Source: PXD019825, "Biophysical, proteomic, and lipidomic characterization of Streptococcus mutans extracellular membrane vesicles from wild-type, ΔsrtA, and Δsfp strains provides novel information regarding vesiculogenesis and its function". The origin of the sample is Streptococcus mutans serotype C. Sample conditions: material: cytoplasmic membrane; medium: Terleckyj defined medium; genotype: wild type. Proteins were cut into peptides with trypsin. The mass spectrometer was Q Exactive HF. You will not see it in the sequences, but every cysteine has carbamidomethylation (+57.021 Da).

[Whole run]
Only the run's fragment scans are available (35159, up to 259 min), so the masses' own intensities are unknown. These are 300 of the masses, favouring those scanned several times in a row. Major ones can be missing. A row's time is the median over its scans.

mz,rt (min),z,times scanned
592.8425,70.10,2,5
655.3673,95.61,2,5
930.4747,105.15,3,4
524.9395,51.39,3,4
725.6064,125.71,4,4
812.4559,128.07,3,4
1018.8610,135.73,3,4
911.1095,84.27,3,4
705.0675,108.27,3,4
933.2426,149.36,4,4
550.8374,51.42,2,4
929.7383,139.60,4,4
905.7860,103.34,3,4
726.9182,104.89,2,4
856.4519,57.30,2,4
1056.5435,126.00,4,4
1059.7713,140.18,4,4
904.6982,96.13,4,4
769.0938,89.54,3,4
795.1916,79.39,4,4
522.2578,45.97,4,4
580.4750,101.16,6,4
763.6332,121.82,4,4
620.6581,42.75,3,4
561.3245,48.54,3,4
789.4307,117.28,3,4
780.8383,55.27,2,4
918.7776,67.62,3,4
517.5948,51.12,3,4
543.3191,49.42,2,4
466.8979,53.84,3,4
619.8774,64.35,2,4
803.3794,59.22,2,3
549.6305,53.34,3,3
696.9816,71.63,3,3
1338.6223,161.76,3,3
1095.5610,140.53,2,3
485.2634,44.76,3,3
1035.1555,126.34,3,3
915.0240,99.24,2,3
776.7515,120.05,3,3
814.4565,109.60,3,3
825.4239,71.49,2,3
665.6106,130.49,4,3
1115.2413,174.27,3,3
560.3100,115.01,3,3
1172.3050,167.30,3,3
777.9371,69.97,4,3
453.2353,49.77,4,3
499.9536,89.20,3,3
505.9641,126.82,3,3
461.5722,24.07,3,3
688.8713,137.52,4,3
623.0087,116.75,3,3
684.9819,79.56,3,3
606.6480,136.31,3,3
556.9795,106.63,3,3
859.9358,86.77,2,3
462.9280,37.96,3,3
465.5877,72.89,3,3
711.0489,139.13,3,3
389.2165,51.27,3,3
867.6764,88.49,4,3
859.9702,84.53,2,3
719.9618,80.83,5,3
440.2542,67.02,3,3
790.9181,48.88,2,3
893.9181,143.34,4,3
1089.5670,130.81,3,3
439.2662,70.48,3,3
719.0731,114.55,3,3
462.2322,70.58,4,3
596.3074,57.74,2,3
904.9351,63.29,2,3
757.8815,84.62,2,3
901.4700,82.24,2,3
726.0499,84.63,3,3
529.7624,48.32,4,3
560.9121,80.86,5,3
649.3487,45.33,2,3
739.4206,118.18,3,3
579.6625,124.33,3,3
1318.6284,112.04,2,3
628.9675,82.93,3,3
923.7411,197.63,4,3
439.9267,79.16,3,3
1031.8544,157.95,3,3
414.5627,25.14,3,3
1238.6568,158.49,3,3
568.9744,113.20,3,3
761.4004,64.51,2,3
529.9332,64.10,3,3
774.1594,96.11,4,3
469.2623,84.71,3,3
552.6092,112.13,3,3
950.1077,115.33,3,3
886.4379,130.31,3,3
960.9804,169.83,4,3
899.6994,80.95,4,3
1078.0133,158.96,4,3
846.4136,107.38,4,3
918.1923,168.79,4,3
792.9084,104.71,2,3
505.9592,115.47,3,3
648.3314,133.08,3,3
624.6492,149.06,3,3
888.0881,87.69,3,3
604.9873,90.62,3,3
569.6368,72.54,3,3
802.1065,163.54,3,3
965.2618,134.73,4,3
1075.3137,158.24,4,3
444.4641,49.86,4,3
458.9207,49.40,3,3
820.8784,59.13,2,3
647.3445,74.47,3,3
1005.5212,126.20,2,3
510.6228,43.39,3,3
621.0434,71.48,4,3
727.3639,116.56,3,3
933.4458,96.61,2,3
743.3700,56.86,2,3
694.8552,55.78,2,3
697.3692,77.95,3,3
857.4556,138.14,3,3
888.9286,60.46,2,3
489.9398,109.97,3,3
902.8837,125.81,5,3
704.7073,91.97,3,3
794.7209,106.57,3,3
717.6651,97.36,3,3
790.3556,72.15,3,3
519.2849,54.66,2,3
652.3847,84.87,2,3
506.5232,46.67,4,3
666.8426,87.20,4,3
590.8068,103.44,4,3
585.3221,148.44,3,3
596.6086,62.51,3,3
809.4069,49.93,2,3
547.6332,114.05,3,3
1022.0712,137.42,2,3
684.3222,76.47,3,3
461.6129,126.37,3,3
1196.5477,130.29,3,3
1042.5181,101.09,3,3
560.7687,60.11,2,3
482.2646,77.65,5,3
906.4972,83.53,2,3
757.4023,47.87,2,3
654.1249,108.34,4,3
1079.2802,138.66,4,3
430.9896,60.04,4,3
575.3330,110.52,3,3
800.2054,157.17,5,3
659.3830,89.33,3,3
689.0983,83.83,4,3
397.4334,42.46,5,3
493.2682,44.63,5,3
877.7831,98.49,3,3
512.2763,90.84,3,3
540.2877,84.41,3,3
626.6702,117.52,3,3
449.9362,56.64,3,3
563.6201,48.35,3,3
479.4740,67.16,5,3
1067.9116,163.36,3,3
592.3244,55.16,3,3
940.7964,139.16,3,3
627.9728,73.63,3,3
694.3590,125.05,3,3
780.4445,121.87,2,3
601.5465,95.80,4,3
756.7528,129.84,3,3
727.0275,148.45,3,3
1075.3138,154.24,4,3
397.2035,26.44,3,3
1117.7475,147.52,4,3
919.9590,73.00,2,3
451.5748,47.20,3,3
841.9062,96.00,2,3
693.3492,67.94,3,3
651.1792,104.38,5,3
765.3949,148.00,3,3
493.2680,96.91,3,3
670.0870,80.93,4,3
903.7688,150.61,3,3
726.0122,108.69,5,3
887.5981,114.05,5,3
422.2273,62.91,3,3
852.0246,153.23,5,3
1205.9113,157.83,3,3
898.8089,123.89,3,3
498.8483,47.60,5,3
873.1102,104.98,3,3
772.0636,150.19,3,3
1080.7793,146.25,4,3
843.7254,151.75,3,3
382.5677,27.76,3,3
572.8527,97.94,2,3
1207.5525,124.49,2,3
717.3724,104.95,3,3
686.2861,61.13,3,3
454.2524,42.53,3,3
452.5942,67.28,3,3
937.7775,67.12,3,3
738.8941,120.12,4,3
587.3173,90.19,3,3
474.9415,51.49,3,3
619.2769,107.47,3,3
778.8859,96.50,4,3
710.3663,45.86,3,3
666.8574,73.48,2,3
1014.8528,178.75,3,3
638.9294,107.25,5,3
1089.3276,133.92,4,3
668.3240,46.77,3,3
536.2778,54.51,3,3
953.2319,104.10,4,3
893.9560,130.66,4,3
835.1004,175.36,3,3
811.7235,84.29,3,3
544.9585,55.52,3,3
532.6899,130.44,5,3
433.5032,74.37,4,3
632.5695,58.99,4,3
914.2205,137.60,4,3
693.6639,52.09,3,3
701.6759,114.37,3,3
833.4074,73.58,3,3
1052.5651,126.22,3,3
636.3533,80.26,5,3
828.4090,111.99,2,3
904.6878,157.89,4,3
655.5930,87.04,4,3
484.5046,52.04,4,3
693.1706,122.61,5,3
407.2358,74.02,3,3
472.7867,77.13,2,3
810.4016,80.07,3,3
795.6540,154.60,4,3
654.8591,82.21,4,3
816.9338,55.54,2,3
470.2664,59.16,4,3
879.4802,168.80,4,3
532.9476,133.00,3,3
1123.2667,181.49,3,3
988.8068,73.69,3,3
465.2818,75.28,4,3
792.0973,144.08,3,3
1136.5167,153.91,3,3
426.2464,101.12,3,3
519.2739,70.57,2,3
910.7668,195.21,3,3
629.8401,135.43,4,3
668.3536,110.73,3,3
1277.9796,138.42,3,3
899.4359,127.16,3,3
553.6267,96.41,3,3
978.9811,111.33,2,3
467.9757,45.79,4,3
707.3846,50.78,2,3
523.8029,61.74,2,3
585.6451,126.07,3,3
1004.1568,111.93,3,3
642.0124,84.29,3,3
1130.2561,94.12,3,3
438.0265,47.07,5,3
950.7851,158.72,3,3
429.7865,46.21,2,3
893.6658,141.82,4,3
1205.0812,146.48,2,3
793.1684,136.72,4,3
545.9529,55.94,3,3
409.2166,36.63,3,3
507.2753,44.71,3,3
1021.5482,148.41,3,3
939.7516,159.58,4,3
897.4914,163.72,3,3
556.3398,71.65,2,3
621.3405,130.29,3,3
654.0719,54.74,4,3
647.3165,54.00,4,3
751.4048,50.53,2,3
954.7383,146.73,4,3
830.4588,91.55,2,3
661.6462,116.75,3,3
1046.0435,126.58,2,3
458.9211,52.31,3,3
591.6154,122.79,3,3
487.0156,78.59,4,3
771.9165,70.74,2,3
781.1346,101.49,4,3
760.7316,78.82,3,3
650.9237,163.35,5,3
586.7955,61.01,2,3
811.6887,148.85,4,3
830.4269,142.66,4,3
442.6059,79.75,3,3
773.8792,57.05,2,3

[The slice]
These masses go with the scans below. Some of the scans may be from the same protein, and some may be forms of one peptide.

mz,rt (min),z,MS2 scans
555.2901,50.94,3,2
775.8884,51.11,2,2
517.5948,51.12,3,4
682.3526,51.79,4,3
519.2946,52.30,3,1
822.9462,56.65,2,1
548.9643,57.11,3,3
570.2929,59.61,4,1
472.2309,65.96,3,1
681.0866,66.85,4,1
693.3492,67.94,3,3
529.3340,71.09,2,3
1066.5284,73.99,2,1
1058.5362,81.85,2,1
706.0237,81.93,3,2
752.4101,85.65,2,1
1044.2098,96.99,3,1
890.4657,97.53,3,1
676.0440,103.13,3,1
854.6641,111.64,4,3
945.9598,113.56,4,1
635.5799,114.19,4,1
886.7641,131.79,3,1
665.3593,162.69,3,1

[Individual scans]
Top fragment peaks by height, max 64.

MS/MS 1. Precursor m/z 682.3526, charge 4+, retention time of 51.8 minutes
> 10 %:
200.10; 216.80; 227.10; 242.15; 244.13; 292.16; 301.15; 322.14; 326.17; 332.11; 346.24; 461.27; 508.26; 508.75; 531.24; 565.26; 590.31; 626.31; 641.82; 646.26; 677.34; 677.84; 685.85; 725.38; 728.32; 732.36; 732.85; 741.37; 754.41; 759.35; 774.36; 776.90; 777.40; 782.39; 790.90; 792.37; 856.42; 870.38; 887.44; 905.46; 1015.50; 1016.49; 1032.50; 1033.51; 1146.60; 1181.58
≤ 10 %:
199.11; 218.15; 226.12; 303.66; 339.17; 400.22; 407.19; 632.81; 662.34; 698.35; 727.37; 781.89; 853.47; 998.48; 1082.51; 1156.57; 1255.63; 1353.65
What each peak is: y2 +AK = 218.15, y3 +K = 346.24, y4 +D = 461.27, y5 +E = 590.31, y6 +S = 677.34, y6(2+) = 339.17, y7 +D = 792.37, y8 +L = 905.46, y9 +Q = 1033.51, y10 +I = 1146.60, b3 +SAY = 322.14, b5 +KD = 565.26, b6 +Y = 728.32, b7 +K = 856.42, b9 +PE = 1082.51, b10 +V = 1181.58, b11(2+) +T = 641.82, b12 +A = 1353.65, b13(2+) +Q = 741.37, b14(2+) +V = 790.90, y7-18 = 774.36, y8-18 = 887.44, y9-18 = 1015.50, y9-17 = 1016.49, y9-18(2+) = 508.26, y9-17(2+) = 508.75, b11-18(2+) = 632.81, b13-18(2+) = 732.36, b13-17(2+) = 732.85, b14-18(2+) = 781.89, b14-17(2+) = 782.39, int. PE-28 = 199.11, int. AQ = 200.10, int. PE = 227.10, int. IQ = 242.15, int. KD = 244.13, int. YK = 292.16, int. TAQ = 301.15, int. PEV = 326.17, int. DSE = 332.11, int. VTAQ = 400.22, int. YKD = 407.19, int. PEVTAQ = 626.31
Call: SAYKDYKPEVTAQVIQLDSEDKAK (99%)
Source protein: Foldase protein PrsA (prsA, Q8CVC6)

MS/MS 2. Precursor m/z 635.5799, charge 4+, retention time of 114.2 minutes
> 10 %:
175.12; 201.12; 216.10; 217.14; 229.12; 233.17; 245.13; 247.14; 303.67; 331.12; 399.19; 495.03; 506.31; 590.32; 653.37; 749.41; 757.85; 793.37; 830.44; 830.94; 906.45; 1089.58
What each peak is: y1 +R = 175.12, y4 +AFL = 506.31, y5 +F = 653.37, y9 = 1089.58, b2 +TN = 216.10, b3 +D = 331.12
Call: TNDLVFLQFDKEGIEHFAFLR (90%)
Source protein: Nucleoid-associated protein (IGS65_002840, A0AAX1K402)

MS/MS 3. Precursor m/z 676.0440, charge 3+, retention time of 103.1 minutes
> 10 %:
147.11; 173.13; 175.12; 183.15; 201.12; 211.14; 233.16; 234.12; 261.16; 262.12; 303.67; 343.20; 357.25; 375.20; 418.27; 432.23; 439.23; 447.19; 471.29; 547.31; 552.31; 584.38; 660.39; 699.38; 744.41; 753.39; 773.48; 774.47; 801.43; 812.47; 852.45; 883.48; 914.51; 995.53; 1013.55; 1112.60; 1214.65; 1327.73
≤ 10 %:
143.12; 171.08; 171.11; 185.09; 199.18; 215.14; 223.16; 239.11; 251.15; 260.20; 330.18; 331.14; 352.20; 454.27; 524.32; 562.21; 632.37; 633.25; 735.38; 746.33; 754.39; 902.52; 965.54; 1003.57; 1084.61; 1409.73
What each peak is: y1 +K = 147.11, y2 +I = 260.20, y3 +P = 357.25, y4 +N = 471.29, y5 +I = 584.38, y6 +C = 744.41, y7 +G = 801.43, y8 +L = 914.51, y11 +SNV = 1214.65, y12 +I = 1327.73, y16(2+) = 883.48, b2 +FI = 261.16, b6 = 699.38, b7 +I = 812.47, b9 +SN = 1013.55, b10 +V = 1112.60, y4-17 = 454.27, b3-18 = 330.18, b9-18 = 995.53, a2 = 233.16, a10 = 1084.61, int. LG-28 = 143.12, int. LG = 171.11, int. IS-28 = 173.13, int. PI-28 = 183.15, int. IS = 201.12, int. PI = 211.14, int. LT = 215.14, int. HI-28 = 223.16, int. TH = 239.11, int. HI = 251.15, int. LGC = 331.14, int. LTH = 352.20, int. SLTH = 439.23
Call: FISLTHISNVLGCINPIK (99%)
Source protein: Cysteine desulfurase (IGS65_006575, A0AAX1K0X7)
Further peaks fit a co-eluting peptide: APSFDDLSTSTEILETGIK [z=3] - y4 = 418.27, y5 = 547.31, b6 = 633.25, y6 = 660.39, b7 = 746.33, y7 = 773.48, y8 = 902.52, y9 = 1003.57

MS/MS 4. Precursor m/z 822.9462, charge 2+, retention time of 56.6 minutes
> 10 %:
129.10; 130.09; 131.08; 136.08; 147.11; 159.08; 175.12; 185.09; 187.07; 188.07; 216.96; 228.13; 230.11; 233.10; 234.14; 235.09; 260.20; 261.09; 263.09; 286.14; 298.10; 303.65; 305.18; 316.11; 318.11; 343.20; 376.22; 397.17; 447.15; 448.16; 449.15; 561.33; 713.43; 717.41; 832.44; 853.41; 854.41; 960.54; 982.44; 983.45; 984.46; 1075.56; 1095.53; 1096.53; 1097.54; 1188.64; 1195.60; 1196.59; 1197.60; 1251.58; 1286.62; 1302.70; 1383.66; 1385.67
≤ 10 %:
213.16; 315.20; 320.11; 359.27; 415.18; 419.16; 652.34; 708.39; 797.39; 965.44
What each peak is: y1 +K = 147.11, y2 +I = 260.20, y3 +V = 359.27, y5 +SD = 561.33, y7 +GV = 717.41, y8 +D = 832.44, y9 +K = 960.54, y10 +D = 1075.56, y11 +L = 1188.64, y12 +N = 1302.70, y13(2+) +L = 708.39, b2 +SA = 159.08, b3 +A = 230.11, b4 +L = 343.20, b13 = 1286.62, b14 +V = 1385.67, y1-18 = 129.10, y1-17 = 130.09, a2 = 131.08, a4 = 315.20
Call: SAALNLDKDGVSDVIK (99%)
Source protein: Foldase protein PrsA (prsA, Q8CVC6)

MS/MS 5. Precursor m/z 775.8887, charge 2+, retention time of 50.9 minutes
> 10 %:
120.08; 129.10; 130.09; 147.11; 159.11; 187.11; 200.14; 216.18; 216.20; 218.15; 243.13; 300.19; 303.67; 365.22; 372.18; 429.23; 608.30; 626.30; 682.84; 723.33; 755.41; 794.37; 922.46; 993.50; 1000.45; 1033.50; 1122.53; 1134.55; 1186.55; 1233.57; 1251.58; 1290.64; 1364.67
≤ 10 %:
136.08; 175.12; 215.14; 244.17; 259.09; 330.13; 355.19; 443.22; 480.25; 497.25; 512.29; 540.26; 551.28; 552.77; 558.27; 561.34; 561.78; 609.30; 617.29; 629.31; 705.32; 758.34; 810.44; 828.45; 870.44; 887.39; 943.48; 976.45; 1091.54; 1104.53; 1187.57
What each peak is: y1 +K = 147.11, y2 +A = 218.15, y3 +F = 365.22, y4 +D = 480.25, y5 +A = 551.28, y6 +G = 608.30, y7 +D = 723.33, y8 +A = 794.37, y9 +K = 922.46, y10 +A = 993.50, y10(2+) = 497.25, y11 +E = 1122.53, y11(2+) = 561.78, y12 +E = 1251.58, y12(2+) = 626.30, y13 +L = 1364.67, y13(2+) = 682.84, b2 +SV = 187.11, b3 +L = 300.19, b4 +E = 429.23, b5 +E = 558.27, b6 +A = 629.31, b8 +KA = 828.45, b9 +D = 943.48, b12 +GAD = 1186.55, y1-18 = 129.10, y1-17 = 130.09, y2-18 = 200.14, y7-18 = 705.32, y11-18 = 1104.53, y11-18(2+) = 552.77, y12-18 = 1233.57, y12-18(2+) = 617.29, b5-18 = 540.26, b8-18 = 810.44, a2 = 159.11, int. LE-28 = 215.14, int. LE = 243.13, int. EE = 259.09, int. EEA = 330.13, int. LEE = 372.18, immonium F = 120.08
Call: SVLEEAKADGADFAK (99%)
Source protein: Foldase protein PrsA (prsA, Q8CVC6)

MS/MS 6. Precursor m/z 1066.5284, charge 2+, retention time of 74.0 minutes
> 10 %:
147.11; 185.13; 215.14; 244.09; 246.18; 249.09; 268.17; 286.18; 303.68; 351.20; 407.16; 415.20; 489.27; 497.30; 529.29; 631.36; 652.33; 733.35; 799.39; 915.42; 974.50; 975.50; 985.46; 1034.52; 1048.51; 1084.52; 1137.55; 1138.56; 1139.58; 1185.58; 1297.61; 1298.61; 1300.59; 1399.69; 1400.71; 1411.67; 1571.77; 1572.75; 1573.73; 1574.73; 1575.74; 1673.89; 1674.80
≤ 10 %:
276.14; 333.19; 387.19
What each peak is: y1 +K = 147.11, y2 +V = 246.18, y4 +NE = 489.27, y5 +Y = 652.33, y6 +F = 799.39, y8 +AD = 985.46, y9 +V = 1084.52, y10 +T = 1185.58, y14 = 1571.77, b2 +IA = 185.13, b3 +T = 286.18, b7 = 733.35, b3-18 = 268.17, b4-18 = 415.20, int. TI = 215.14, int. NE = 244.09, int. TM(+15.99) = 249.09, int. M(+15.99)K = 276.14, int. GDTI = 387.19, int. YNE = 407.16
Call: IATM(+15.99)KGDTITVADFYNEVK (99%)
Source protein: Foldase protein PrsA (prsA, Q8CVC6)

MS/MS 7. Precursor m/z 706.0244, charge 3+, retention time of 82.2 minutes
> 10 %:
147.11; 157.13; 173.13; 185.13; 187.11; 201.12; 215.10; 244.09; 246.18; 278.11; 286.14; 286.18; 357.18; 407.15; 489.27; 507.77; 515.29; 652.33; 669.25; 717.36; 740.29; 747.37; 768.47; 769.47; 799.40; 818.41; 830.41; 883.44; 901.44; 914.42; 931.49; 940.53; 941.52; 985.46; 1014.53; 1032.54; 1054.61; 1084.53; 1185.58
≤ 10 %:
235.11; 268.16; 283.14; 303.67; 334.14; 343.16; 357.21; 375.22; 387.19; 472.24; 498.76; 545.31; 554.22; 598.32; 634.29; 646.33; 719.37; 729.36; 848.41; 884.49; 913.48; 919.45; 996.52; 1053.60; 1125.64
Against scan 6, the neutral mass is about 15.99 Da lighter. Recurring here: scan 6's y1, y2, y4, y5, y6, y8, y9 and y10. Moved by the same mass: scan 6's b7 to 717.36.
What each peak is: y1 +K = 147.11, y2 +V = 246.18, y3 +E = 375.22, y4 +N = 489.27, y5 +Y = 652.33, y6 +F = 799.40, y7 +D = 914.42, y8 +A = 985.46, y9 +V = 1084.53, y10 +T = 1185.58, b2 +IA = 185.13, b3 +T = 286.18, b5 +MK = 545.31, b7 +GD = 717.36, b8 +T = 818.41, b9 +I = 931.49, b10 +T = 1032.54, y3-18 = 357.21, y4-17 = 472.24, b3-18 = 268.16, b9-18 = 913.48, b10-18 = 1014.53, b10-18(2+) = 507.77, a2 = 157.13, int. TV-28 = 173.13, int. TV = 201.12, int. NE = 244.09, int. YN = 278.11, int. VAD = 286.14, int. ADF = 334.14, int. NEV = 343.16, int. GDTI = 387.19, int. YNE = 407.15, int. FYNE = 554.22
Call: IATMKGDTITVADFYNEVK (99%)
Source protein: Foldase protein PrsA (prsA, Q8CVC6)

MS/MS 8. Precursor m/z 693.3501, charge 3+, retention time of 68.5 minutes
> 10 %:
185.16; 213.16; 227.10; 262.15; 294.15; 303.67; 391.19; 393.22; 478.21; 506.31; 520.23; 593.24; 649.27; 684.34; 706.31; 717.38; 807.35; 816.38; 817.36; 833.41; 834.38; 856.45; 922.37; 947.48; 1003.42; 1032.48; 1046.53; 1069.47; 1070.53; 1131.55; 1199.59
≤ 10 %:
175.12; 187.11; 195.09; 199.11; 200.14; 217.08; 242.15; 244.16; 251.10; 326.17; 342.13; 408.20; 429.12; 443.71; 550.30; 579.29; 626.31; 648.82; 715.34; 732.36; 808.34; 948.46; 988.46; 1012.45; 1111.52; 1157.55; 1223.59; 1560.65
What each peak is: y4 = 478.21, y5 +D = 593.24, y6 +L = 706.31, y7 +Q = 834.38, y8 +I = 947.48, y9 +V = 1046.53, b6 = 732.36, b7 +T = 833.41, b9 +AQ = 1032.48, b10 +V = 1131.55, y7-17 = 817.36, y10-17 = 1157.55, y10-17(2+) = 579.29, b6-17 = 715.34, b7-17 = 816.38, b7-18(2+) = 408.20, b8-18(2+) = 443.71, a2 = 251.10, int. PEV = 326.17, int. PEVTAQ = 626.31
Call: DYKPEVTAQVIQLDSEDK (90%)
Source protein: Foldase protein PrsA (prsA, Q8CVC6)

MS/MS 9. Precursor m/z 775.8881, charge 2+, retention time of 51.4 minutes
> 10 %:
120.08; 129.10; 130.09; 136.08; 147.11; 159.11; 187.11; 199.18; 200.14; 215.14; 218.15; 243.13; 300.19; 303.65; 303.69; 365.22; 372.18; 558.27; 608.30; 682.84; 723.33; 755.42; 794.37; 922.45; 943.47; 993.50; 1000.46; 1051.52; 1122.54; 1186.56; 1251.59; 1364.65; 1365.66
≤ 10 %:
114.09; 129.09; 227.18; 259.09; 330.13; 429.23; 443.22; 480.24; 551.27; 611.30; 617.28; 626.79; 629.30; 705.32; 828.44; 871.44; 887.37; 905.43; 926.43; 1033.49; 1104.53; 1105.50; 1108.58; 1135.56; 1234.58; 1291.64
The same precursor as scan 5. Shared peaks include scan 5's y7, y8, y9, y10, y11, y12, y13 and y13(2+).
What each peak is: y1 +K = 147.11, y2 +A = 218.15, y3 +F = 365.22, y4 +D = 480.24, y5 +A = 551.27, y6 +G = 608.30, y7 +D = 723.33, y8 +A = 794.37, y9 +K = 922.45, y10 +A = 993.50, y11 +E = 1122.54, y12 +E = 1251.59, y13 +L = 1364.65, y13(2+) = 682.84, b2 +SV = 187.11, b3 +L = 300.19, b4 +E = 429.23, b5 +E = 558.27, b8 +AKA = 828.44, b9 +D = 943.47, b12 +GAD = 1186.56, y1-18 = 129.10, y1-17 = 130.09, y2-18 = 200.14, y7-18 = 705.32, y9-17 = 905.43, y11-18 = 1104.53, y11-17 = 1105.50, y12-17 = 1234.58, y12-18(2+) = 617.28, b6-18 = 611.30, b9-17 = 926.43, a2 = 159.11, int. LE-28 = 215.14, int. LE = 243.13, int. EE = 259.09, int. EEA = 330.13, int. LEE = 372.18, immonium F = 120.08, y13 13C = 1365.66
Call: SVLEEAKADGADFAK (99%)
Source protein: Foldase protein PrsA (prsA, Q8CVC6)

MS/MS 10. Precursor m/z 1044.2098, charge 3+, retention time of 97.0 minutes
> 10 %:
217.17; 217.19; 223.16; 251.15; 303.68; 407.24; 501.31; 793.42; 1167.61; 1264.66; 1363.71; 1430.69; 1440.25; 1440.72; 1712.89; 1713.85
What each peak is: y5 = 501.31, y7 +YE = 793.42, y12 = 1264.66, y13 +V = 1363.71, y16 +PHD = 1712.89, y27(2+) = 1440.25, b2 +HI = 251.15, b4 +GV = 407.24, b11 = 1167.61, a2 = 223.16
Call: HIGVISFNLEGLHPHDVATALDYEGVAVR at M+1 (90%)
Source protein: Cysteine desulfurase (IGS65_006575, A0AAX1K0X7)

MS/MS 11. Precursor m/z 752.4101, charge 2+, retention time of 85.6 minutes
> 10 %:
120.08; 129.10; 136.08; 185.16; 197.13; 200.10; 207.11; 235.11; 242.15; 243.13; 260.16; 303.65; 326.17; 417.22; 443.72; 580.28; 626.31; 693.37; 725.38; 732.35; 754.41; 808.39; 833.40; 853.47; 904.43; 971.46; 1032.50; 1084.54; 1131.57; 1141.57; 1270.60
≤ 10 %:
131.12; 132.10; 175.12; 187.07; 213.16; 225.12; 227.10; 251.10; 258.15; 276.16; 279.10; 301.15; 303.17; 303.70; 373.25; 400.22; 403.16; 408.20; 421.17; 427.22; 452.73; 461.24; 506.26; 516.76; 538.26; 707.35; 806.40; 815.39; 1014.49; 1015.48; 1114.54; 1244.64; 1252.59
Compared with scan 8, this peptide measures about 574.22 Da lighter. The peaks in common include that scan's b6, b7, b9 and b10. Shifted by that mass: scan 8's y7 to 260.16 (y2 here), y8 to 373.25 (y3 here).
What each peak is: y1 +L = 132.10, y2 +Q = 260.16, y3 +I = 373.25, b2 +DY = 279.10, b6 = 732.35, b7 +T = 833.40, b8 +A = 904.43, b8(2+) = 452.73, b9 +Q = 1032.50, b9(2+) = 516.76, b10 +V = 1131.57, b11 +I = 1244.64, y2-18 = 242.15, y2-17 = 243.13, b7-18 = 815.39, b7-18(2+) = 408.20, b8-18(2+) = 443.72, b9-18 = 1014.49, b9-17 = 1015.48, b10-17 = 1114.54, a2 = 251.10, int. TAQ = 301.15, int. PEV = 326.17, int. VTAQ = 400.22, int. PEVT = 427.22, int. PEVTAQ = 626.31, immonium Y = 136.08
Call: DYKPEVTAQVIQL (99%)
Source protein: Foldase protein PrsA (prsA, Q8CVC6)

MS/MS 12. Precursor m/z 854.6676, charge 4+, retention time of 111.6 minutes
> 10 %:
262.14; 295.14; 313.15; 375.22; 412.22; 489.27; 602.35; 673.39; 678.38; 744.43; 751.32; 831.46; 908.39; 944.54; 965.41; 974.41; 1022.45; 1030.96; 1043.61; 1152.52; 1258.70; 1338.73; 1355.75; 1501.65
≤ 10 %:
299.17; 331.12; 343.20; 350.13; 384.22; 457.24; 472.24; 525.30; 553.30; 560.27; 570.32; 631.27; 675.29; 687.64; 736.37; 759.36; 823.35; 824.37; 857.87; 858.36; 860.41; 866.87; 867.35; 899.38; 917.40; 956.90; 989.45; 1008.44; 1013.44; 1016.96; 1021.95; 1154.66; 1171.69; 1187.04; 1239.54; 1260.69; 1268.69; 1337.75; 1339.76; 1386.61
What each peak is: y2 +DK = 262.14, y3 +L = 375.22, y4 +N = 489.27, y5 +L = 602.35, y6 +A = 673.39, y7 +A = 744.43, y8 +S = 831.46, y9 +L = 944.54, y10 +V = 1043.61, y12 +SQ = 1258.70, y13 +P = 1355.75, y13(2+) = 678.38, b3 +DNT = 331.12, b6 +KGD = 631.27, b7 +K = 759.36, b8 +T = 860.41, b9 +E = 989.45, b10 +Y = 1152.52, b11 +S = 1239.54, b12 +F = 1386.61, b13 +D = 1501.65, b13(2+) = 751.32, b15(2+) +SG = 823.35, b16(2+) +S = 866.87, b17(2+) +T = 917.40, b18(2+) +N = 974.41, b19(2+) +L = 1030.96, b19(3+) = 687.64, b22(2+) +PSQ = 1187.04, y4-17 = 472.24, y13-18 = 1337.75, y13-17 = 1338.73, b16-18(2+) = 857.87, b16-17(2+) = 858.36, b17-18(2+) = 908.39, b18-18(2+) = 965.41, b19-18(2+) = 1021.95, b19-17(2+) = 1022.45, int. PSQ-18 = 295.14, int. ALN = 299.17, int. PSQ = 313.15, int. LSAA = 343.20, int. SFD = 350.13, int. NLPS = 412.22, int. PSQVL = 525.30
Call: DNTKGDKTEYSFDSGSTNLPSQVLSAALNLDK (99%)
Source protein: Foldase protein PrsA (prsA, Q8CVC6)

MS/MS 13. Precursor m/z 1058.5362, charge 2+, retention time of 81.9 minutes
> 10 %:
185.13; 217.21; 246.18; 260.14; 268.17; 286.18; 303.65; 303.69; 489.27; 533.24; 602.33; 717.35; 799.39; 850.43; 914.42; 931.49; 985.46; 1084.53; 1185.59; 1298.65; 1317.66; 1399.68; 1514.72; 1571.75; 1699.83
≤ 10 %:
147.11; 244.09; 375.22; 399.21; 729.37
Same neutral mass as scan 7, in a different charge state and at about the same time. Shared peaks include scan 7's y2, y3, y4, y6, y7, y8, y9 and y10.
What each peak is: y1 +K = 147.11, y2 +V = 246.18, y3 +E = 375.22, y4 +N = 489.27, y6 +FY = 799.39, y7 +D = 914.42, y8 +A = 985.46, y9 +V = 1084.53, y10 +T = 1185.59, y11 +I = 1298.65, y12 +T = 1399.68, y13 +D = 1514.72, y14 +G = 1571.75, y15 +K = 1699.83, y15(2+) = 850.43, b2 +IA = 185.13, b3 +T = 286.18, b6 +MKG = 602.33, b7 +D = 717.35, b9 +TI = 931.49, b13 = 1317.66, b3-18 = 268.17, b4-18 = 399.21, int. NE = 244.09, int. MK = 260.14
Call: IATMKGDTITVADFYNEVK (99%)
Source protein: Foldase protein PrsA (prsA, Q8CVC6)

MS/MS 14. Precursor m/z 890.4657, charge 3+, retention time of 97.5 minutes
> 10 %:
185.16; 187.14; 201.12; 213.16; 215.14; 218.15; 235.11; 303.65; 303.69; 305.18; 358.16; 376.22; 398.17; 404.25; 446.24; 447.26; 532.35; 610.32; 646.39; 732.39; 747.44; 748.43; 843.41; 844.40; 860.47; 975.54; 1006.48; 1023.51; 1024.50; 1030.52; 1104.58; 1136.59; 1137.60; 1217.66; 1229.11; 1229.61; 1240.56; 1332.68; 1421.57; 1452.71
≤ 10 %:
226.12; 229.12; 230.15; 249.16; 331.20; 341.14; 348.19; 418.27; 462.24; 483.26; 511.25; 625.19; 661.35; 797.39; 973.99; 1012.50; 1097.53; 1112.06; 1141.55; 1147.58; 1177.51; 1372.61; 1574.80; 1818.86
What each peak is: y2 +AK = 218.15, y3 +S = 305.18, y4 +V = 404.25, y5 +K = 532.35, y6 +N = 646.39, y7 +T = 747.44, y9 +DL = 975.54, y10 +E = 1104.58, y11 +L = 1217.66, y12 +D = 1332.68, y14 +EL = 1574.80, y16 +DE = 1818.86, y17(2+) +K = 973.99, y18(2+) +L = 1030.52, y19(2+) +Y = 1112.06, y20(2+) +A = 1147.58, y21(2+) +Y = 1229.11, b2 +LV = 213.16, b3 +Y = 376.22, b4 +A = 447.26, b5 +Y = 610.32, b12 = 1452.71, b17(2+) = 1012.50, y2-17 = 201.12, a2 = 185.16, int. LT-28 = 187.14, int. LT = 215.14, int. LD = 229.12, int. YA = 235.11, int. AYL = 348.19, int. YAY = 398.17, int. YAYL = 511.25, y21(2+) 13C = 1229.61
Call: LVYAYLKDEELDLEDLTNKVSAK (99%)
Source protein: Cysteine desulfurase (IGS65_006575, A0AAX1K0X7)

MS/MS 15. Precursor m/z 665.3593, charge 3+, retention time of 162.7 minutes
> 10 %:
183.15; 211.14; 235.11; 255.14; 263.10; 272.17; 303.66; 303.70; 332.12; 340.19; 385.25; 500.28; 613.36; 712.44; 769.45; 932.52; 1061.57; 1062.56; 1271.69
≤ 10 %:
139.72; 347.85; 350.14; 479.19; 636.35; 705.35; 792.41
What each peak is: y2 +PR = 272.17, y3 +L = 385.25, y4 +D = 500.28, y5 +L = 613.36, y6 +V = 712.44, y7 +G = 769.45, y8 +Y = 932.52, y9 +E = 1061.57, y11 +PI = 1271.69, y11(2+) = 636.35, b2 +DF = 263.10, b3 +S = 350.14, b9 = 1062.56, y2-17 = 255.14, b3-18 = 332.12, b4-18 = 479.19, b6-18 = 705.35, a2 = 235.11, int. LP-28 = 183.15, int. LP = 211.14, int. PIE = 340.19
Call: DFSFLLPIEYGVLDLPR (99%)
Source protein: tRNA pseudouridine synthase B (truB, Q8DU15)

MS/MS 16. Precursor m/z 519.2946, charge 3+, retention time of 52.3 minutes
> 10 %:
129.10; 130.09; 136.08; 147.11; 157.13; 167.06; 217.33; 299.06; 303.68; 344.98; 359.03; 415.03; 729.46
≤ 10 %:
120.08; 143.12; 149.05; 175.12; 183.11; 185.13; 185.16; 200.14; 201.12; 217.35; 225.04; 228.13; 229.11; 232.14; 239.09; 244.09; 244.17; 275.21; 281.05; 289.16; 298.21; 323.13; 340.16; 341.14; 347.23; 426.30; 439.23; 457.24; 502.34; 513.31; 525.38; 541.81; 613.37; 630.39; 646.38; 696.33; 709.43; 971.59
What each peak is: y1 +K = 147.11, y2 +K = 275.21, y4 +NL = 502.34, y5 +Q = 630.39, y6 +V = 729.46, y8 +EL = 971.59, b4 = 457.24, y1-18 = 129.10, y1-17 = 130.09, y5-17 = 613.37, y9-17(2+) = 541.81, b3-18 = 340.16, b3-17 = 341.14, b4-18 = 439.23, b6-18 = 696.33
Call: QTQVQELVQNLKK (90%)
Source protein: Integral membrane protein (SMU_237c, Q8DW39)
Further peaks fit a co-eluting peptide: KALIVAANQDALSLK [z=3] - b2 = 200.14, y3 = 347.23, b4 = 426.30, b5 = 525.38, y6 = 646.38

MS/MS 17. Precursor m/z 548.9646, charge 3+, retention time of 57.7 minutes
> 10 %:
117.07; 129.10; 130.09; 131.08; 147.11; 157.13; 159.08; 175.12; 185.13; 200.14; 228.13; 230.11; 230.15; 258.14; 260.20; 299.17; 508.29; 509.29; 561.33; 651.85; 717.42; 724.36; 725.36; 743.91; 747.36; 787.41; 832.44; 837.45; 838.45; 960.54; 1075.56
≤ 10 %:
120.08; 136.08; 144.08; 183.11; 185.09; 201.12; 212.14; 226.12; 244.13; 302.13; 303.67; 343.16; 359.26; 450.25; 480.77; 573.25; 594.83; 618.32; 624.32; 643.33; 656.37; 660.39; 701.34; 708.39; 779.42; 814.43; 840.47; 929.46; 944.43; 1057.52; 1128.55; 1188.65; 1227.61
The same neutral mass as scan 4, at another charge. Shared peaks include that scan's y3, y5, y7, y8, y9, y10, y11 and y13(2+).
What each peak is: y1 +K = 147.11, y2 +I = 260.20, y3 +V = 359.26, y5 +SD = 561.33, y6 +V = 660.39, y7 +G = 717.42, y8 +D = 832.44, y9 +K = 960.54, y9(2+) = 480.77, y10 +D = 1075.56, y11 +L = 1188.65, y11(2+) = 594.83, y12(2+) +N = 651.85, y13(2+) +L = 708.39, y14(2+) +A = 743.91, y15(2+) +A = 779.42, b2 +SA = 159.08, b3 +A = 230.11, y1-18 = 129.10, y1-17 = 130.09, y8-18 = 814.43, y12-17(2+) = 643.33, a2 = 131.08, int. AL-28 = 157.13, int. AL = 185.13, int. LN-28 = 200.14, int. LN = 228.13, int. DK = 244.13, int. ALN = 299.17, int. VSD = 302.13, int. NLD = 343.16
Call: SAALNLDKDGVSDVIK (99%)
Source protein: Foldase protein PrsA (prsA, Q8CVC6)

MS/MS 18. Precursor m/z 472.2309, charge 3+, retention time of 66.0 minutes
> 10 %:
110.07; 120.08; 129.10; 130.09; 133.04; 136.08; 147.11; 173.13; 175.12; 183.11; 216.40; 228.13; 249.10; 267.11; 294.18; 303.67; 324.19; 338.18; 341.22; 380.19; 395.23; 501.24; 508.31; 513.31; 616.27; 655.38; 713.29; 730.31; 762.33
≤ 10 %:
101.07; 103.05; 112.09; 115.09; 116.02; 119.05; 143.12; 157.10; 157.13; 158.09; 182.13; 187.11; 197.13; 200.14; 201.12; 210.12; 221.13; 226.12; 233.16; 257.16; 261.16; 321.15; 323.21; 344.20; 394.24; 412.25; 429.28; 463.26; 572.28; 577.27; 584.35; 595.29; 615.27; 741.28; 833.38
What each peak is: y1 +R = 175.12, y2 +Y = 338.18, y3 +Y = 501.24, y4 +D = 616.27, y5 +N = 730.31, b2 +QV = 228.13, b3 +L = 341.22, b4 +A = 412.25, b5 +C = 572.28, y1-17 = 158.09, y2-17 = 321.15, y5-17 = 713.29, b2-18 = 210.12, b3-18 = 323.21, b3-17 = 324.19, b4-18 = 394.24, b4-17 = 395.23, a1 = 101.07, a2 = 200.14, immonium R-17 = 112.09, immonium C(cam) = 133.04, immonium Y = 136.08
Call: QVLACLNDYYR (99%)
Source protein: Cysteine desulfurase (IGS65_006575, A0AAX1K0X7)
Further peaks fit a co-eluting peptide: DLRDDFAAPQLR [z=3] - y4 = 513.31, y5 = 584.35, b5 = 615.27, b6 = 762.33, b7 = 833.38

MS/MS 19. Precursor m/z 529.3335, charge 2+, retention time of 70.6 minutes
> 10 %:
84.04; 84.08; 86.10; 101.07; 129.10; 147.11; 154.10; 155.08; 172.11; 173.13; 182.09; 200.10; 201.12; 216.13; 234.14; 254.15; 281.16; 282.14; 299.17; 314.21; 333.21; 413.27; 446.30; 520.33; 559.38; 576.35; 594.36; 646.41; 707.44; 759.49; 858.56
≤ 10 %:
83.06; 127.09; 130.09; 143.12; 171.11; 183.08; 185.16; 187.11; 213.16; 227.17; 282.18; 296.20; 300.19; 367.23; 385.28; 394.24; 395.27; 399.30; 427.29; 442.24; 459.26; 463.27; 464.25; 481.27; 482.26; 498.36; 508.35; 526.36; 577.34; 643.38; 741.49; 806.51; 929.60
What each peak is: y1 +K = 147.11, y2 +S = 234.14, y3 +V = 333.21, y4 +L = 446.30, y5 +L = 559.38, y6 +S = 646.41, y7 +L = 759.49, y8 +V = 858.56, y9 +A = 929.60, b2 +QA = 200.10, b3 +V = 299.17, y1-18 = 129.10, y1-17 = 130.09, y2-18 = 216.13, y7-18 = 741.49, b2-18 = 182.09, b2-17 = 183.08, b3-18 = 281.16, b3-17 = 282.14, b4-18 = 394.24, b5-18 = 481.27, b5-17 = 482.26, b6-18 = 594.36, b7-18 = 707.44, b8-18 = 806.51, a1 = 101.07, a2 = 172.11, precursor-18(2+) = 520.33, int. AV-28 = 143.12, int. AV = 171.11, int. LS-28 = 173.13, int. VL-28 = 185.16, int. VS = 187.11, int. LS = 201.12, int. VL = 213.16, int. LL = 227.17, int. VLS-18 = 282.18, int. LSL-18 = 296.20, int. VLS = 300.19, int. LSL = 314.21, int. VLSL = 413.27, int. LSLL = 427.29, immonium Q-17 = 84.04, immonium K-17 = 84.08, immonium L/I = 86.10
Call: QAVLSLLVSK (99%)
Source protein: Foldase protein PrsA (prsA, Q8CVC6)

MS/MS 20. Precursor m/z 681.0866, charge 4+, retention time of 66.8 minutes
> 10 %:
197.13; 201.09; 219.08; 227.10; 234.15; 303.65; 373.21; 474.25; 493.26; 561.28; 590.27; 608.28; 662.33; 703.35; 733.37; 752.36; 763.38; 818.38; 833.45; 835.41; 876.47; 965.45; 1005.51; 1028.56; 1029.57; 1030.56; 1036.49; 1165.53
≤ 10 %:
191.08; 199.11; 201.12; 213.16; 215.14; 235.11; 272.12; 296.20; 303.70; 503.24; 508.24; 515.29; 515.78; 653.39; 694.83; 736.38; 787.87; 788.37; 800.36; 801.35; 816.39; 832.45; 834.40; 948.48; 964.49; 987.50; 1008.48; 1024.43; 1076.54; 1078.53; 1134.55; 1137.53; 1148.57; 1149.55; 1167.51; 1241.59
Relative to scan 6, the neutral mass is about 589.28 Da heavier. Moved by the same mass: that scan's y1 to 736.38 (y7 here), y4 to 1078.53 (y10 here), y5 to 1241.59 (y11 here).
What each peak is: y2 +SK = 234.15, y5 +STA = 493.26, y6 +N(+0.98) = 608.28, y7 +K = 736.38, y9 +EV = 964.49, y10 +N = 1078.53, y11 +Y = 1241.59, y12(2+) +F = 694.83, y13(2+) +D = 752.36, y14(2+) +A = 787.87, b8 = 834.40, y6-18 = 590.27, b8-18 = 816.39, b21-18(2+) = 1149.55, y14(2+) 13C = 788.37
Call: IATM(+15.99)KGDTITVADFYNEVKN(+0.98)STASK (98%)
Source protein: Foldase protein PrsA (prsA, Q8CVC6)

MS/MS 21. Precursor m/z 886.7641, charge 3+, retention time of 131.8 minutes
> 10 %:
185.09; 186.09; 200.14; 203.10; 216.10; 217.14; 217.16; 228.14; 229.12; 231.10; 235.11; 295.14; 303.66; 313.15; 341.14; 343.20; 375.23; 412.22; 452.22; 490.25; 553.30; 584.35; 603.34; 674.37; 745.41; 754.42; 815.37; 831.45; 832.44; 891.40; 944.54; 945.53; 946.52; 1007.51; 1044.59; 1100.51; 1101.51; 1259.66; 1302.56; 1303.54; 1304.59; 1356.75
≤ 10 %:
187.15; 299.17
What each peak is: y3 +LDK = 375.23, y4 +N(+0.98) = 490.25, y5 +L = 603.34, y6 +A = 674.37, y7 +A = 745.41, y8 +S = 832.44, y9 +L = 945.53, y10 +V = 1044.59, y12 +SQ = 1259.66, y13 +P = 1356.75, b2 +TE = 231.10, b12 = 1302.56, y20-17(2+) = 1007.51, a2 = 203.10, int. PS = 185.09, int. NL-28 = 200.14, int. TN = 216.10, int. NL = 228.14, int. LN(+0.98) = 229.12, int. SF = 235.11, int. PSQ-18 = 295.14, int. PSQ = 313.15, int. LSAA = 343.20, int. NLPS = 412.22
Call: TEYSFDSGSTNLPSQVLSAALN(+0.98)LDK (90%)
Source protein: Foldase protein PrsA (prsA, Q8CVC6)

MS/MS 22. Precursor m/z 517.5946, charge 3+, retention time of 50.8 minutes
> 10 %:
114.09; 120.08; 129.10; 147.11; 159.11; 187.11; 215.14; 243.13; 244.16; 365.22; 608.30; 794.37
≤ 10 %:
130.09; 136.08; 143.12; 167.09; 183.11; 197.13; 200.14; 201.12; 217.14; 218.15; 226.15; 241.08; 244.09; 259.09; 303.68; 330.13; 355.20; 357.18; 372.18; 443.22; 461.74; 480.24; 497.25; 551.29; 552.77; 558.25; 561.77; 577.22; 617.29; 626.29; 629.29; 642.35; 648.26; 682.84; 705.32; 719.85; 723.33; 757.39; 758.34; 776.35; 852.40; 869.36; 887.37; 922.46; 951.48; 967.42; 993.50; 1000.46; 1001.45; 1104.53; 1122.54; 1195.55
Same neutral mass as scan 9, at another charge. Shared peaks include scan 9's y5, y6, y7, y8, y9, y10, y11 and y13(2+).
What each peak is: y1 +K = 147.11, y2 +A = 218.15, y3 +F = 365.22, y3(2+) = 183.11, y4 +D = 480.24, y5 +A = 551.29, y6 +G = 608.30, y7 +D = 723.33, y8 +A = 794.37, y9 +K = 922.46, y9(2+) = 461.74, y10 +A = 993.50, y10(2+) = 497.25, y11 +E = 1122.54, y11(2+) = 561.77, y12(2+) +E = 626.29, y13(2+) +L = 682.84, b2 +SV = 187.11, y1-18 = 129.10, y1-17 = 130.09, y2-18 = 200.14, y2-17 = 201.12, y7-18 = 705.32, y8-18 = 776.35, y11-18 = 1104.53, y11-18(2+) = 552.77, y12-18(2+) = 617.29, a2 = 159.11, int. LE-28 = 215.14, int. EE-18 = 241.08, int. LE = 243.13, int. ADG = 244.09, int. EE = 259.09, int. EEA = 330.13, int. LEE = 372.18, immonium F = 120.08
Call: SVLEEAKADGADFAK (99%)
Source protein: Foldase protein PrsA (prsA, Q8CVC6)

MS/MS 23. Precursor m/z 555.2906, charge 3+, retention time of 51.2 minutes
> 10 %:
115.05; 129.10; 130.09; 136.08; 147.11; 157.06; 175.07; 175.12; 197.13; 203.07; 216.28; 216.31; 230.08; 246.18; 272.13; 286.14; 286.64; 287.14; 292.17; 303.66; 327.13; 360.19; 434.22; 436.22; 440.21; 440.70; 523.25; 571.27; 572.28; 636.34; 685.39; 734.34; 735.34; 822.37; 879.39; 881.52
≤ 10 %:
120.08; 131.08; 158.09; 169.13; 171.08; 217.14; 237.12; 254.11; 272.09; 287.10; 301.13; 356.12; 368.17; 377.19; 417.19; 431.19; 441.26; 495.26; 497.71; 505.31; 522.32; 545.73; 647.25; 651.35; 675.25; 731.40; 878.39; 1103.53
What each peak is: y1 +K = 147.11, y2 +V = 246.18, y4 +YI = 522.32, y5 +Y = 685.39, y7 +PV = 881.52, y7(2+) = 441.26, y8(2+) +K = 505.31, y12(2+) = 731.40, b2 +SD = 203.07, b8(2+) = 440.70, y1-18 = 129.10, y1-17 = 130.09, b3-18 = 272.09, a2 = 175.07, int. PVY = 360.19, int. PVYY = 523.25, int. PVYYI = 636.34, immonium Y = 136.08
Call: SDSTTYKPVYYIVK (99%)
Source protein: Foldase protein PrsA (prsA, Q8CVC6)

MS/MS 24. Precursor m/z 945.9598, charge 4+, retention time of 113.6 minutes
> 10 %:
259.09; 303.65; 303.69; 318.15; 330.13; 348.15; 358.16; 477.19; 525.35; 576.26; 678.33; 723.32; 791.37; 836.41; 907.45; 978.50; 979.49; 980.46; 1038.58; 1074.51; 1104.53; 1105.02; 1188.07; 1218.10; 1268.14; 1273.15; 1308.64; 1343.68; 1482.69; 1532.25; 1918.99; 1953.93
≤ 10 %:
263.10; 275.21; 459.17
What each peak is: y6 = 791.37, y8 +PW = 1074.51, y18(2+) = 1104.53, b3 +FAE = 348.15, b4 +E = 477.19, b5 +V = 576.26, int. SVM = 318.15, int. AEE = 330.13, int. EEV = 358.16, int. DDEV = 459.17, y18(2+) 13C = 1105.02
Call: FAEEVLQADDEVLISVMEHHSNIVPWQEACRK at M+1 (30%); alternatively FAEEVLQADDEVLISVMEHHSN(+0.98)IVPWQEACRK (25%)
Deamidation and a 13C precursor both add about 1 Da.
Source protein: Cysteine desulfurase (IGS65_006575, A0AAX1K0X7), if the peptide is right

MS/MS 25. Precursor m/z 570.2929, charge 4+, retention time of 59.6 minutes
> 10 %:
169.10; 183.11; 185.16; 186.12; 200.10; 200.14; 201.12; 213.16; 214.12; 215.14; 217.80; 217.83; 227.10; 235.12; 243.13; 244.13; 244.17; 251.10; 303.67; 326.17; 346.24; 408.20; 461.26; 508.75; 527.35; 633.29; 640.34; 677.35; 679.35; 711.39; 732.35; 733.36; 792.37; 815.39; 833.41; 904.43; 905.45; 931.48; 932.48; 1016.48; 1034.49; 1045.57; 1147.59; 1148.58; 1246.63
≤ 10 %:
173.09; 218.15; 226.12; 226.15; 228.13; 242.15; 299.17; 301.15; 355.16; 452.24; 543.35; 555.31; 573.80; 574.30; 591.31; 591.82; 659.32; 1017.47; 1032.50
Relative to scan 8, this peptide measures about 200.11 Da heavier. Shared peaks include that scan's b6, b7 and b9. Shifted by that mass: that scan's y7 to 1034.49 (y9 here), y8 to 1147.59 (y10 here), y9 to 1246.63 (y11 here).
What each peak is: y2 +AK = 218.15, y3 +K = 346.24, y4 +D = 461.26, y6 +SE = 677.35, y7 +D = 792.37, y8 +L = 905.45, y9 +Q(+0.98) = 1034.49, y10 +I = 1147.59, y10(2+) = 574.30, y11 +V = 1246.63, b5 = 633.29, b6 +V = 732.35, b7 +T = 833.41, b8 +A = 904.43, b9 +Q = 1032.50, y2-18 = 200.14, y2-17 = 201.12, y6-18 = 659.32, y9-18 = 1016.48, y9-17 = 1017.47, y9-18(2+) = 508.75, y12-17(2+) = 679.35, b7-18 = 815.39, b7-18(2+) = 408.20, a2 = 251.10, int. TA = 173.09, int. VI-28 = 185.16, int. AQ = 200.10, int. VI = 213.16, int. IQ(+0.98)-28 = 215.14, int. KP = 226.15, int. PE = 227.10, int. QV = 228.13, int. IQ(+0.98) = 243.13, int. AQV = 299.17, int. TAQ = 301.15, int. PEV = 326.17
Call: DYKPEVTAQVIQ(+0.98)LDSEDKAK (98%)
Source protein: Foldase protein PrsA (prsA, Q8CVC6)

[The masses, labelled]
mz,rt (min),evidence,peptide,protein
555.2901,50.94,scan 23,SDSTTYKPVYYIVK,prsA
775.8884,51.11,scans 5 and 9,SVLEEAKADGADFAK,prsA
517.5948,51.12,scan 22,SVLEEAKADGADFAK,prsA
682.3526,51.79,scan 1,SAYKDYKPEVTAQVIQLDSEDKAK,prsA
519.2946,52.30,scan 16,QTQVQELVQNLKK,Integral membrane protein (Q8DW39)
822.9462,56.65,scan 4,SAALNLDKDGVSDVIK,prsA
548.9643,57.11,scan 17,SAALNLDKDGVSDVIK,prsA
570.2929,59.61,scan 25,DYKPEVTAQVIQ(+0.98)LDSEDKAK,prsA
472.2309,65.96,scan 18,QVLACLNDYYR,Cysteine desulfurase (A0AAX1K0X7)
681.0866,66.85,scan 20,IATM(+15.99)KGDTITVADFYNEVKN(+0.98)STASK,prsA
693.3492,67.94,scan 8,DYKPEVTAQVIQLDSEDK,prsA
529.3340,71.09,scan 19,QAVLSLLVSK,prsA
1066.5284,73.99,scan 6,IATM(+15.99)KGDTITVADFYNEVK,prsA
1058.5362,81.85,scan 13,IATMKGDTITVADFYNEVK,prsA
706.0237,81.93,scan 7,IATMKGDTITVADFYNEVK,prsA
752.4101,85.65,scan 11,DYKPEVTAQVIQL,prsA
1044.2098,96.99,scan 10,HIGVISFNLEGLHPHDVATALDYEGVAVR at M+1,Cysteine desulfurase (A0AAX1K0X7)
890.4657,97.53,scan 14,LVYAYLKDEELDLEDLTNKVSAK,Cysteine desulfurase (A0AAX1K0X7)
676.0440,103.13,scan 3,FISLTHISNVLGCINPIK,Cysteine desulfurase (A0AAX1K0X7)
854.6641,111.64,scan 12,DNTKGDKTEYSFDSGSTNLPSQVLSAALNLDK,prsA
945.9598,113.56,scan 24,FAEEVLQADDEVLISVMEHHSNIVPWQEACRK at M+1 (only a guess),"Cysteine desulfurase (A0AAX1K0X7), if the peptide is right"
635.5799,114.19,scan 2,TNDLVFLQFDKEGIEHFAFLR,Nucleoid-associated protein (A0AAX1K402)
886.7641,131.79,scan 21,TEYSFDSGSTNLPSQVLSAALN(+0.98)LDK,prsA
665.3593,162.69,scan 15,DFSFLLPIEYGVLDLPR,truB

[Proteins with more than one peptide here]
- Scans 1, 4, 5, 6, 7, 8, 9, 11, 12, 13, 17, 19, 20, 21, 22, 23 and 25: 12 peptides of Foldase protein PrsA (prsA, Q8CVC6). These scans cover residues 31-65, 138-176, 180-219 and 221-234 of its 333 residues.
- Scans 3, 10, 14 and 18: 4 peptides of Cysteine desulfurase (IGS65_006575, A0AAX1K0X7). These scans cover residues 38-48, 140-162, 165-182 and 331-359 of its 409 residues. Scan 24 may belong here too.